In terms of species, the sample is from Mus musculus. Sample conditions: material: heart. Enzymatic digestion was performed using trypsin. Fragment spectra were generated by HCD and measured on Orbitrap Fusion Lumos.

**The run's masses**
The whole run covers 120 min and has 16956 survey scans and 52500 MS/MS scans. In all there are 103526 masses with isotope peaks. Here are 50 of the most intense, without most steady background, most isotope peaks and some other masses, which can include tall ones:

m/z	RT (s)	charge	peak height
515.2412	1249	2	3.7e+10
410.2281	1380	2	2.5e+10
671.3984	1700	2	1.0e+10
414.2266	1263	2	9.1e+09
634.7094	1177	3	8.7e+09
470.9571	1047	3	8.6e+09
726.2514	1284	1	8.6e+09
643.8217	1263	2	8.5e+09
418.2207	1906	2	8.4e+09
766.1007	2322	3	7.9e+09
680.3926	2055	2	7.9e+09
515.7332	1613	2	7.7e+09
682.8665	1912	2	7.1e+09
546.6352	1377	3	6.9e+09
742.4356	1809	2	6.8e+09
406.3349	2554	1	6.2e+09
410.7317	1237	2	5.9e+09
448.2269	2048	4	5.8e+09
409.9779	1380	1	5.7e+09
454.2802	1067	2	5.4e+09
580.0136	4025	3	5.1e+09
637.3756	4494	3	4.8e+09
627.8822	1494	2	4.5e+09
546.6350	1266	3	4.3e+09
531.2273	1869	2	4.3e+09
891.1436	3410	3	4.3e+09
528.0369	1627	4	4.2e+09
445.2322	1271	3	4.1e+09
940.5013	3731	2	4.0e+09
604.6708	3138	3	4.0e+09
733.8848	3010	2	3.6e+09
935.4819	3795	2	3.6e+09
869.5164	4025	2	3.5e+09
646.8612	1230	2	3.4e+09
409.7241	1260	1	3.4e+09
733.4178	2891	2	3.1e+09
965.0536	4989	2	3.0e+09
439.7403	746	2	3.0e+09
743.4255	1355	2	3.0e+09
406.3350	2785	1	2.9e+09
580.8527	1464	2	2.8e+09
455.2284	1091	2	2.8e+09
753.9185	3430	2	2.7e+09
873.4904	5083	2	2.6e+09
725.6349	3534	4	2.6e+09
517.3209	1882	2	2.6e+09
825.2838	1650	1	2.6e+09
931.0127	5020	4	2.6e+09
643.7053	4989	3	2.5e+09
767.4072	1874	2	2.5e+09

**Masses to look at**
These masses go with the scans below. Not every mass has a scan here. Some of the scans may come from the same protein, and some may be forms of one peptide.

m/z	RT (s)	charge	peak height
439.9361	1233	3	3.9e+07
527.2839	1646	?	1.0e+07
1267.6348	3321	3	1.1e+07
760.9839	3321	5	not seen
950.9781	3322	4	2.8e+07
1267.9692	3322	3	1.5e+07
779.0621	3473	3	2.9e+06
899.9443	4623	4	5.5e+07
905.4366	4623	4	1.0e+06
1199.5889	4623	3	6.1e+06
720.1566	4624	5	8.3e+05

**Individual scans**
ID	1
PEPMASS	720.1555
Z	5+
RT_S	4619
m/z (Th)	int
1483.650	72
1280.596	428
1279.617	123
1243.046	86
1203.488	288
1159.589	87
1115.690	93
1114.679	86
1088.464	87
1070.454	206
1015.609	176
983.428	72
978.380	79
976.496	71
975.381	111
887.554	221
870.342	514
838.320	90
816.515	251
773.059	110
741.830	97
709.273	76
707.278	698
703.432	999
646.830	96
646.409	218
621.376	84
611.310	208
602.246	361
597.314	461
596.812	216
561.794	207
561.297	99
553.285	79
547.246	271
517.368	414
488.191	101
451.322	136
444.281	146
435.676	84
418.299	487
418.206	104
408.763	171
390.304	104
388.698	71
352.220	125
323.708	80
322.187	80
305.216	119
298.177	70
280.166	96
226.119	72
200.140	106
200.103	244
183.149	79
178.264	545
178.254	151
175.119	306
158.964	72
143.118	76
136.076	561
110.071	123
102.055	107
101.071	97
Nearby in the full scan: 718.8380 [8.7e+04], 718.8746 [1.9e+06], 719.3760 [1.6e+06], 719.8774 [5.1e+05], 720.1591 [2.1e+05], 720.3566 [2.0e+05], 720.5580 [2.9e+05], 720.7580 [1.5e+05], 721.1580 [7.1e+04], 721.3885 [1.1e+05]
Fragment annotation:
y(1) +R: 175.12
y(3) +QD: 418.21
y(4) +E: 547.25
y(5) +C[+57.0215]: 707.28
y(6) +Y: 870.34
y(6)(2+): 435.68
y(7) +I: 983.43
y(8) +S: 1070.45
y(10) +PL: 1280.60
b(1) +[+304.2071]-L: 418.30
b(2) +V: 517.37
b(3) +E: 646.41
b(4) +G: 703.43
b(5) +L: 816.52
b(6) +A: 887.55
b(7) +Q: 1015.61
b(8) +V: 1114.68
b(15)(2+): 976.50
b(18)(3+) +HLD: 773.06
a(1): 390.30
int AQ: 200.10
int PQ: 226.12
int PLS-H2O: 280.17
int PLS: 298.18
int PQGHC[+57.0215]E: 709.27
imm. Q: 101.07
imm. E: 102.06
imm. H: 110.07
imm. Y: 136.08
tag ion: 305.22
b(8) isotope: 1115.69
Peptide matches:
#1 [+304.2071]-LVEGLAQVPQGHC[+57.0215]EEHLDPLSIYC[+57.0215]EQDR	99%

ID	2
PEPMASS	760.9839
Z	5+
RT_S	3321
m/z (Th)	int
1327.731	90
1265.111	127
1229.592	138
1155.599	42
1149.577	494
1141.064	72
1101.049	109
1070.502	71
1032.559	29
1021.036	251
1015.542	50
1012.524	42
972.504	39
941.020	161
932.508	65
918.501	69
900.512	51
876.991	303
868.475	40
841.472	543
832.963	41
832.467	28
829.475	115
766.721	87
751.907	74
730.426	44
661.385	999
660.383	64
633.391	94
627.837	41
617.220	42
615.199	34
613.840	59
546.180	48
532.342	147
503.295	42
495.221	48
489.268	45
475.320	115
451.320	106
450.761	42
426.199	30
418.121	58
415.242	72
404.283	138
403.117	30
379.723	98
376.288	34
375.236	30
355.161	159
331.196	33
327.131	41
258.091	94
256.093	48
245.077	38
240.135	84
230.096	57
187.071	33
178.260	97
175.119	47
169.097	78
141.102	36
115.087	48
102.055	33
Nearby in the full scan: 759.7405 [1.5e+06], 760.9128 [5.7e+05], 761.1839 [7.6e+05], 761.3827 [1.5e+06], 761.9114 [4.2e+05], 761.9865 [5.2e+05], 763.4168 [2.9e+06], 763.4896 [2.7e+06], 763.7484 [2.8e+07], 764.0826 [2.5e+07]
Fragment annotation:
y(1) +R: 175.12
y(3) +LS: 375.24
y(4) +Q: 503.30
y(6) +NL: 730.43
y(8) +ST: 918.50
y(12): 1327.73
y(15)(2+) +PTR: 841.47
y(16)(2+) +A: 876.99
y(17)(2+) +Q: 941.02
y(18)(2+) +C[+57.0215]: 1021.04
y(19)(2+) +C[+57.0215]: 1101.05
y(20)(2+) +P: 1149.58
y(20)(3+): 766.72
y(21)(2+) +C[+57.0215]: 1229.59
y(22)(2+) +A: 1265.11
b(1) +[+304.2071]-V: 404.28
b(2) +A: 475.32
b(3) +G: 532.34
b(4) +E: 661.39
b(6) +PA: 829.48
b(7) +A: 900.51
b(8) +D: 1015.54
y(15)-H2O(2+): 832.47
y(15)-NH3(2+): 832.96
y(16)-NH3(2+): 868.48
y(17)-NH3(2+): 932.51
y(18)-NH3(2+): 1012.52
y(20)-NH3(2+): 1141.06
b(10)-H2O: 1155.60
a(1): 376.29
a(4): 633.39
int PA-CO: 141.10
int PA: 169.10
int GE: 187.07
int C[+57.0215]P-CO: 230.10
int PAA: 240.14
int C[+57.0215]P: 258.09
int AGEP: 355.16
int C[+57.0215]PC[+57.0215]: 418.12
int PC[+57.0215]C[+57.0215]Q: 546.18
int PC[+57.0215]C[+57.0215]QA: 617.22
imm. E: 102.06
Peptide matches:
#1 [+304.2071]-VAGEPAADGTVAC[+57.0215]PC[+57.0215]C[+57.0215]QAPTRPQALSTNLQLSR	99%

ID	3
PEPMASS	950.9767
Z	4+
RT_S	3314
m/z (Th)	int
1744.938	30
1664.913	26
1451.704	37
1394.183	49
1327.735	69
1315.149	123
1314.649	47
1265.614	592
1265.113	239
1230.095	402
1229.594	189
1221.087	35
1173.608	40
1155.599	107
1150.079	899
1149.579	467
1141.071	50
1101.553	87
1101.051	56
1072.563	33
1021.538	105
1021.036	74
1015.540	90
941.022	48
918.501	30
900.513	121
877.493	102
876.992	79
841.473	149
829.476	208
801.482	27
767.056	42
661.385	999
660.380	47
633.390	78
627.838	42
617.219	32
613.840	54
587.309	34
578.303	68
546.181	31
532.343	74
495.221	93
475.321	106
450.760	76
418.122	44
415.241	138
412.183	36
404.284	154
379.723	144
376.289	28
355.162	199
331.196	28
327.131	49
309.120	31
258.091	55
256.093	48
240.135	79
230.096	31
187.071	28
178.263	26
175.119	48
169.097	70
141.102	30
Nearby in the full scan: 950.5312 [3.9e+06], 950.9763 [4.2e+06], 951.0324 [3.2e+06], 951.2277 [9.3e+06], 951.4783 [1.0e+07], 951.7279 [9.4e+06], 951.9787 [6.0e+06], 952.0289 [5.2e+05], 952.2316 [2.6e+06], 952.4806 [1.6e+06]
Same neutral mass as scan 2, in a different charge state and at about the same time. Shared peaks include that scan's y(15)(2+), y(16)(2+), y(17)(2+), y(18)(2+), y(19)(2+), y(20)(2+), y(21)(2+) and y(22)(2+).
Fragment annotation:
y(1) +R: 175.12
y(8): 918.50
y(12): 1327.74
y(15)(2+) +PTR: 841.47
y(16)(2+) +A: 876.99
y(17)(2+) +Q: 941.02
y(18)(2+) +C[+57.0215]: 1021.04
y(19)(2+) +C[+57.0215]: 1101.05
y(20)(2+) +P: 1149.58
y(21)(2+) +C[+57.0215]: 1229.59
y(22)(2+) +A: 1265.11
y(23)(2+) +V: 1314.65
b(1) +[+304.2071]-V: 404.28
b(2) +A: 475.32
b(3) +G: 532.34
b(4) +E: 661.39
b(6) +PA: 829.48
b(7) +A: 900.51
b(8) +D: 1015.54
b(9) +G: 1072.56
b(10) +T: 1173.61
y(15)-NH3: 1664.91
y(20)-NH3(2+): 1141.07
y(21)-NH3(2+): 1221.09
b(10)-H2O: 1155.60
a(1): 376.29
a(4): 633.39
a(6): 801.48
int PA-CO: 141.10
int PA: 169.10
int GE: 187.07
int C[+57.0215]P-CO: 230.10
int PAA: 240.14
int C[+57.0215]P: 258.09
int AGEP: 355.16
int PAADG: 412.18
int C[+57.0215]PC[+57.0215]: 418.12
int PC[+57.0215]C[+57.0215]Q: 546.18
int PC[+57.0215]C[+57.0215]QA: 617.22
y(16)(2+) isotope: 877.49
y(18)(2+) isotope: 1021.54
y(19)(2+) isotope: 1101.55
y(20)(2+) isotope: 1150.08
y(21)(2+) isotope: 1230.10
y(22)(2+) isotope: 1265.61
y(23)(2+) isotope: 1315.15
Peptide matches:
#1 [+304.2071]-VAGEPAADGTVAC[+57.0215]PC[+57.0215]C[+57.0215]QAPTRPQALSTNLQLSR	99%

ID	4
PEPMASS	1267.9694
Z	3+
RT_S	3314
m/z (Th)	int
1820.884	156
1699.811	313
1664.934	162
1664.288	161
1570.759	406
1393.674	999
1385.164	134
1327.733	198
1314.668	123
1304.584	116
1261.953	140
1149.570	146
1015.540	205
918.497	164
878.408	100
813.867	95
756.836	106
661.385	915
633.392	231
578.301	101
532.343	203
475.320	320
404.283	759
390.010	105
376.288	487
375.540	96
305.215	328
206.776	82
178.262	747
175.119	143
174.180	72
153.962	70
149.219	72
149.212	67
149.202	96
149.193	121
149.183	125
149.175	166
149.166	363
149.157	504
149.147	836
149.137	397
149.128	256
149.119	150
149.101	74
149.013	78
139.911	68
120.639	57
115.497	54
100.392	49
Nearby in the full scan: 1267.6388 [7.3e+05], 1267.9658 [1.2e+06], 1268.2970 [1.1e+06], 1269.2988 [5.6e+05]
Fragment annotation:
y(1) +R: 175.12
y(8): 918.50
y(12): 1327.73
y(20)(2+): 1149.57
y(25)(2+): 1393.67
y(29)(2+): 1570.76
b(1) +[+304.2071]-V: 404.28
b(2) +A: 475.32
b(3) +G: 532.34
b(4) +E: 661.39
b(8): 1015.54
y(25)-NH3(2+): 1385.16
a(1): 376.29
a(4): 633.39
p-NH3(3+): 1261.95
tag ion: 305.22
Peptide matches:
#1 [+304.2071]-VAGEPAADGTVAC[+57.0215]PC[+57.0215]C[+57.0215]QAPTRPQALSTNLQLSR selected as M+1	90%

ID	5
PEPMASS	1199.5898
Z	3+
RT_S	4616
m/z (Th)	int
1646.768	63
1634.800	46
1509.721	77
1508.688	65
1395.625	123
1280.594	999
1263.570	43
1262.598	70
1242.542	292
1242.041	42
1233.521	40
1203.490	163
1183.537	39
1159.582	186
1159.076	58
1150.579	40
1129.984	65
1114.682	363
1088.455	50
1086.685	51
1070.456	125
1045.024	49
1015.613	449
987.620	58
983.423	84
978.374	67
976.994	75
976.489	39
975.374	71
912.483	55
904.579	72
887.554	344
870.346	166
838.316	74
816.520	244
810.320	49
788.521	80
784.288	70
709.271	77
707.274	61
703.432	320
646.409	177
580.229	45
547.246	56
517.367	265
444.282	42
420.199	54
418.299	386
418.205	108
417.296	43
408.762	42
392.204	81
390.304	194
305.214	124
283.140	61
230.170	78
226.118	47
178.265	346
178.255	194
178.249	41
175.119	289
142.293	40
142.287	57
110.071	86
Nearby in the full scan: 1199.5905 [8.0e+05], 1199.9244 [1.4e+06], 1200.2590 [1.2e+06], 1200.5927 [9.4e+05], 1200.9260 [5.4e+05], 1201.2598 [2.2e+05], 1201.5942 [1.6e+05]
Same neutral mass as scan 1, in a different charge state and at about the same time. Shared peaks include scan 1's y(1), y(3), y(4), y(5), y(6), y(7), y(8) and y(10).
Fragment annotation:
y(1) +R: 175.12
y(3) +QD: 418.21
y(4) +E: 547.25
y(5) +C[+57.0215]: 707.27
y(6) +Y: 870.35
y(7) +I: 983.42
y(8) +S: 1070.46
y(9) +L: 1183.54
y(10) +P: 1280.59
y(11) +D: 1395.63
y(12) +L: 1508.69
y(20)(2+): 1242.04
b(1) +[+304.2071]-L: 418.30
b(2) +V: 517.37
b(3) +E: 646.41
b(4) +G: 703.43
b(5) +L: 816.52
b(6) +A: 887.55
b(7) +Q: 1015.61
b(8) +V: 1114.68
b(15)(2+): 976.49
b(16)(2+) +H: 1045.02
b(18)(2+) +LD: 1159.08
y(10)-H2O: 1262.60
y(10)-NH3: 1263.57
y(20)-NH3(2+): 1233.52
b(18)-NH3(2+): 1150.58
a(1): 390.30
a(5): 788.52
a(7): 987.62
a(8): 1086.69
int PQ: 226.12
int PQG: 283.14
int PQGH: 420.20
int PQGHC[+57.0215]: 580.23
int PQGHC[+57.0215]E: 709.27
imm. H: 110.07
tag ion: 305.21
b(15)(2+) isotope: 976.99
Peptide matches:
#1 [+304.2071]-LVEGLAQVPQGHC[+57.0215]EEHLDPLSIYC[+57.0215]EQDR	99%

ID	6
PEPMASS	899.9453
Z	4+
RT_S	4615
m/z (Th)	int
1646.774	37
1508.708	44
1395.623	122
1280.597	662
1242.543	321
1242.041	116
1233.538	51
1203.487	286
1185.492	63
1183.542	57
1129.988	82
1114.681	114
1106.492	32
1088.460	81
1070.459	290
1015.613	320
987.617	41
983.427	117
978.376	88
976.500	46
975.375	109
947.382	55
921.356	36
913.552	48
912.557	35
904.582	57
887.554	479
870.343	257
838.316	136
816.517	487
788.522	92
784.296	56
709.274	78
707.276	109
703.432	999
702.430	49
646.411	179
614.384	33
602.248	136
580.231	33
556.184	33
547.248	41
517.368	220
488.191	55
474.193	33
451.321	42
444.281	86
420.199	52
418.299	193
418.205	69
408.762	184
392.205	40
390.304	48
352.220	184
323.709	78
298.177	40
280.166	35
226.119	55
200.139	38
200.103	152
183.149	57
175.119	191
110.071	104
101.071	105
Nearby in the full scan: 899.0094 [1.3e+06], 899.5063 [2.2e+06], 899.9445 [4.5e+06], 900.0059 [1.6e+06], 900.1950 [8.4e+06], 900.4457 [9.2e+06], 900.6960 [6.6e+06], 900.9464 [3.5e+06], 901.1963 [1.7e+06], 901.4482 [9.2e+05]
The same neutral mass as scan 5, at another charge and at about the same time. The peaks in common include that scan's y(6), y(7), y(8), y(9), y(10), y(11), y(12) and y(20)(2+).
Fragment annotation:
y(1) +R: 175.12
y(3) +QD: 418.21
y(4) +E: 547.25
y(5) +C[+57.0215]: 707.28
y(6) +Y: 870.34
y(7) +I: 983.43
y(8) +S: 1070.46
y(9) +L: 1183.54
y(10) +P: 1280.60
y(11) +D: 1395.62
y(12) +L: 1508.71
y(20)(2+): 1242.04
b(1) +[+304.2071]-L: 418.30
b(2) +V: 517.37
b(3) +E: 646.41
b(4) +G: 703.43
b(5) +L: 816.52
b(6) +A: 887.55
b(7) +Q: 1015.61
b(8) +V: 1114.68
b(15)(2+): 976.50
y(20)-NH3(2+): 1233.54
a(1): 390.30
a(5): 788.52
a(7): 987.62
int AQ: 200.10
int PQ: 226.12
int PLS-H2O: 280.17
int PLS: 298.18
int PQGH: 420.20
int HC[+57.0215]EE: 556.18
int PQGHC[+57.0215]: 580.23
int PQGHC[+57.0215]E: 709.27
imm. Q: 101.07
imm. H: 110.07
y(20)(2+) isotope: 1242.54
Peptide matches:
#1 [+304.2071]-LVEGLAQVPQGHC[+57.0215]EEHLDPLSIYC[+57.0215]EQDR	99%

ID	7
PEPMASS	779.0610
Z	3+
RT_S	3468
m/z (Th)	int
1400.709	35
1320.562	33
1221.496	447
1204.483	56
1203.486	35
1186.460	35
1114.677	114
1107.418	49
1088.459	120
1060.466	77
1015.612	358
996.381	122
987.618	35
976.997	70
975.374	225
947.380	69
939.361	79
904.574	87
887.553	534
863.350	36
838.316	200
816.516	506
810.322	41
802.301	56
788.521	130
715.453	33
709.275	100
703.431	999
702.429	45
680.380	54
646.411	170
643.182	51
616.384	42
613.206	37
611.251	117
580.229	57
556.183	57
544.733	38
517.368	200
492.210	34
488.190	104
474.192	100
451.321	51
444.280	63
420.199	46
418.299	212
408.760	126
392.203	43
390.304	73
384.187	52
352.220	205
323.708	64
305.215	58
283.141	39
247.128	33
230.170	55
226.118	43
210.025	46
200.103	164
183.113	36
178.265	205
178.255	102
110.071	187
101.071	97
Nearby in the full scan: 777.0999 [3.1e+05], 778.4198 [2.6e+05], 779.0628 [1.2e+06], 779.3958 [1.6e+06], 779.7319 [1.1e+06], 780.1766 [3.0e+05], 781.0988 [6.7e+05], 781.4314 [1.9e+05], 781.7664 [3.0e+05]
Compared with scan 1, the neutral mass is about 1261.58 Da lighter. Shared peaks include that scan's b(1), b(2), b(3), b(4), b(5), b(6), b(7) and b(8).
Fragment annotation:
y(2) +LD: 247.13
y(3) +H: 384.19
y(6) +C[+57.0215]EE: 802.30
y(7) +H: 939.36
y(8) +G: 996.38
y(10) +PQ: 1221.50
y(10)(2+): 611.25
y(11) +V: 1320.56
b(1) +[+304.2071]-L: 418.30
b(2) +V: 517.37
b(3) +E: 646.41
b(4) +G: 703.43
b(5) +L: 816.52
b(6) +A: 887.55
b(7) +Q: 1015.61
b(8) +V: 1114.68
y(9)-NH3: 1107.42
y(10)-H2O: 1203.49
a(1): 390.30
a(5): 788.52
a(7): 987.62
int AQ: 200.10
int PQ: 226.12
int PQG: 283.14
int PQGH: 420.20
int HC[+57.0215]EE: 556.18
int PQGHC[+57.0215]: 580.23
int PQGHC[+57.0215]E: 709.28
imm. Q: 101.07
imm. H: 110.07
tag ion: 305.22
Peptide matches:
#1 [+304.2071]-LVEGLAQVPQGHC[+57.0215]EEHLD	99%

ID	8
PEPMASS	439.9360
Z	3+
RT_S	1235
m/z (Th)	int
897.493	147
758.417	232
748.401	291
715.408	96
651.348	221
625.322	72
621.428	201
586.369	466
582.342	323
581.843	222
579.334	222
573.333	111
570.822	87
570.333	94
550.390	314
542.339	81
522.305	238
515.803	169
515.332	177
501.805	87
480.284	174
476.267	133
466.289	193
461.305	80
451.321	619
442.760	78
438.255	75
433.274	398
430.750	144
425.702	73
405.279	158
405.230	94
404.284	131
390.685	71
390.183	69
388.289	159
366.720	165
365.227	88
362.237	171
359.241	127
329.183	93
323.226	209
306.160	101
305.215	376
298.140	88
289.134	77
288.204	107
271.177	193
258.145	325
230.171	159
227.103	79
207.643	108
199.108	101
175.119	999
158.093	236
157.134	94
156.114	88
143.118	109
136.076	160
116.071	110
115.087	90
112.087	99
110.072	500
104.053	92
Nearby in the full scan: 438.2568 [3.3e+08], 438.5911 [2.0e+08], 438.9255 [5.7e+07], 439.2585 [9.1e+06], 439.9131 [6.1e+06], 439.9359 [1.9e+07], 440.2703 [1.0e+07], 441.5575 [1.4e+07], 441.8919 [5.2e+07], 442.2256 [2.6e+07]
Fragment annotation:
y(1) +R: 175.12
y(2) +L: 288.20
y(3) +A: 359.24
y(5) +GV: 515.33
y(6) +A: 586.37
y(8) +GD: 758.42
b(1) +[+304.2071]-V: 404.28
b(4)(2+) +RGD: 366.72
b(6)(2+) +AG: 430.75
b(7)(2+) +V: 480.28
b(8)(2+) +A: 515.80
y(1)-NH3: 158.09
y(2)-NH3: 271.18
y(9)-NH3: 897.49
b(4)-NH3: 715.41
imm. R-NH3: 112.09
tag ion: 305.22
Peptide matches:
#1 [+304.2071]-VRGDAGVALR	99%

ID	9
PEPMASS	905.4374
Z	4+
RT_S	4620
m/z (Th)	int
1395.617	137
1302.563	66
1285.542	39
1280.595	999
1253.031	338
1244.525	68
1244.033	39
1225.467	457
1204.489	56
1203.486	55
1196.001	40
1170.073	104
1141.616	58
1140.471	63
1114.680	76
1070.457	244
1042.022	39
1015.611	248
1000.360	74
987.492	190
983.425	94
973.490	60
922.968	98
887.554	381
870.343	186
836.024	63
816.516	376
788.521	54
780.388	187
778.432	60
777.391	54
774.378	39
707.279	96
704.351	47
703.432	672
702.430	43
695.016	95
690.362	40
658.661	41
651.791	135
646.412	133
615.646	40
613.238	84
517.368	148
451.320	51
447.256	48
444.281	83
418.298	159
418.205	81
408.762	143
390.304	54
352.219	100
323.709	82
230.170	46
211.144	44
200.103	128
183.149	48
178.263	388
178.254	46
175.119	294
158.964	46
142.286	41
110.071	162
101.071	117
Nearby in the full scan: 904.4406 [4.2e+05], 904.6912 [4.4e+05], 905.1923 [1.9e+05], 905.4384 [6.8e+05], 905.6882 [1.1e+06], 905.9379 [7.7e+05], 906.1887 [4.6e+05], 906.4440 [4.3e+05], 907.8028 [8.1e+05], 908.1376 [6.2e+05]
Compared with scan 6, the neutral mass is about 21.97 Da heavier. Recurring here: that scan's y(1), y(3), y(5), y(6), y(7), y(8), y(10) and y(11). Shifted by that mass, divided by the ion's charge: that scan's b(15)(2+) to 987.49, y(20)(2+) to 1253.03.
Fragment annotation:
y(1) +R: 175.12
y(3) +QD: 418.21
y(5) +C[+57.0215]E: 707.28
y(6) +Y: 870.34
y(7) +I: 983.43
y(8) +S: 1070.46
y(10) +PL: 1280.60
y(11) +D: 1395.62
y(18)(2+): 1140.47
y(20)(2+) +PQ: 1253.03
y(21)(2+) +V: 1302.56
b(1) +[+304.2071]-L: 418.30
b(2) +V: 517.37
b(3) +E: 646.41
b(4) +G: 703.43
b(5) +L: 816.52
b(6) +A: 887.55
b(7) +Q: 1015.61
b(8) +V: 1114.68
b(14)(2+): 922.97
b(15)(2+) +E: 987.49
b(16)(3+) +H: 704.35
b(18)(2+) +LD: 1170.07
b(18)(3+): 780.39
y(19)-NH3(2+): 1196.00
y(20)-H2O(2+): 1244.03
y(20)-NH3(2+): 1244.53
a(1): 390.30
a(5): 788.52
int PL-CO: 183.15
int AQ: 200.10
int PL: 211.14
imm. Q: 101.07
imm. H: 110.07
Peptide matches:
#1 [+304.2071]-LVEGLAQVPQGHC[+57.0215]EEHLDPLSIYC[+57.0215]EQDR plus a sodium ion in place of a proton (+21.982 Da), site not determined	90%

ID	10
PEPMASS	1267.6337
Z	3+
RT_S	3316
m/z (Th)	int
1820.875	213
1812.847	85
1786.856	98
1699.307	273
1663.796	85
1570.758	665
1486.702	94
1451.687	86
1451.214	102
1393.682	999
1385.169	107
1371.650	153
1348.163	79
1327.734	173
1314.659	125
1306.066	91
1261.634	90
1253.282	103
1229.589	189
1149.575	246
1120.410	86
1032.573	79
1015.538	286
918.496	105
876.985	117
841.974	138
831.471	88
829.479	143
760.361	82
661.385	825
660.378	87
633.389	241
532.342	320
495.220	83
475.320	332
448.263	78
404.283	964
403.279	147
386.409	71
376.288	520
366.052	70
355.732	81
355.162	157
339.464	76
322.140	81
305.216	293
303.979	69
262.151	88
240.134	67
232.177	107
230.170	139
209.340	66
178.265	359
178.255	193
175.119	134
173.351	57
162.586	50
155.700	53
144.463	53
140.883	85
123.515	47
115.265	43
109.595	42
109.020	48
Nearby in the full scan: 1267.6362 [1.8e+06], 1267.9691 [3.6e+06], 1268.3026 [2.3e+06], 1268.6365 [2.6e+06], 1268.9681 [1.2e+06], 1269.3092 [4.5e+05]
The same neutral mass as scan 3, at another charge and at about the same time. Recurring here: scan 3's b(8), y(1), y(8), y(12), y(16)(2+), y(20)(2+), y(21)(2+) and y(23)(2+).
Fragment annotation:
y(1) +R: 175.12
y(2) +S: 262.15
y(7): 831.47
y(8) +S: 918.50
y(12): 1327.73
y(16)(2+): 876.99
y(20)(2+): 1149.58
y(21)(2+) +C[+57.0215]: 1229.59
y(23)(2+) +VA: 1314.66
y(25)(2+) +GT: 1393.68
y(27)(2+) +AD: 1486.70
y(29)(2+) +PA: 1570.76
y(31)(2+) +GE: 1663.80
y(32)(2+) +A: 1699.31
b(1) +[+304.2071]-V: 404.28
b(2) +A: 475.32
b(3) +G: 532.34
b(4) +E: 661.39
b(6) +PA: 829.48
b(8) +AD: 1015.54
y(25)-NH3(2+): 1385.17
a(1): 376.29
a(4): 633.39
p-H2O(3+): 1261.63
int PAA: 240.13
int AGEP: 355.16
tag ion: 305.22
Peptide matches:
#1 [+304.2071]-VAGEPAADGTVAC[+57.0215]PC[+57.0215]C[+57.0215]QAPTRPQALSTNLQLSR	99%

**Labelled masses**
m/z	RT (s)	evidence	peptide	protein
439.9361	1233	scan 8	[+304.2071]-VRGDAGVALR	Trim72
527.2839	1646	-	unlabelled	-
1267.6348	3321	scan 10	[+304.2071]-VAGEPAADGTVAC[+57.0215]PC[+57.0215]C[+57.0215]QAPTRPQALSTNLQLSR	Trim72
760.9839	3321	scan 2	[+304.2071]-VAGEPAADGTVAC[+57.0215]PC[+57.0215]C[+57.0215]QAPTRPQALSTNLQLSR	Trim72
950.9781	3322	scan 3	[+304.2071]-VAGEPAADGTVAC[+57.0215]PC[+57.0215]C[+57.0215]QAPTRPQALSTNLQLSR	Trim72
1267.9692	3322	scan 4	[+304.2071]-VAGEPAADGTVAC[+57.0215]PC[+57.0215]C[+57.0215]QAPTRPQALSTNLQLSR selected as M+1	Trim72
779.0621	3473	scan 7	[+304.2071]-LVEGLAQVPQGHC[+57.0215]EEHLD	Trim72
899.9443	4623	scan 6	[+304.2071]-LVEGLAQVPQGHC[+57.0215]EEHLDPLSIYC[+57.0215]EQDR	Trim72
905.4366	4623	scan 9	[+304.2071]-LVEGLAQVPQGHC[+57.0215]EEHLDPLSIYC[+57.0215]EQDR with a sodium ion in place of a proton (+21.982 Da) (unlocalised)	Trim72
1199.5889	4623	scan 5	[+304.2071]-LVEGLAQVPQGHC[+57.0215]EEHLDPLSIYC[+57.0215]EQDR	Trim72
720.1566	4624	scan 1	[+304.2071]-LVEGLAQVPQGHC[+57.0215]EEHLDPLSIYC[+57.0215]EQDR	Trim72

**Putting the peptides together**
- Scans 1, 2, 3, 4, 5, 6, 7, 8, 9 and 10: 4 peptides of Tripartite motif-containing protein 72 (Trim72, Q1XH17). These scans cover residues 41-101 and 197-206 of its 477 residues.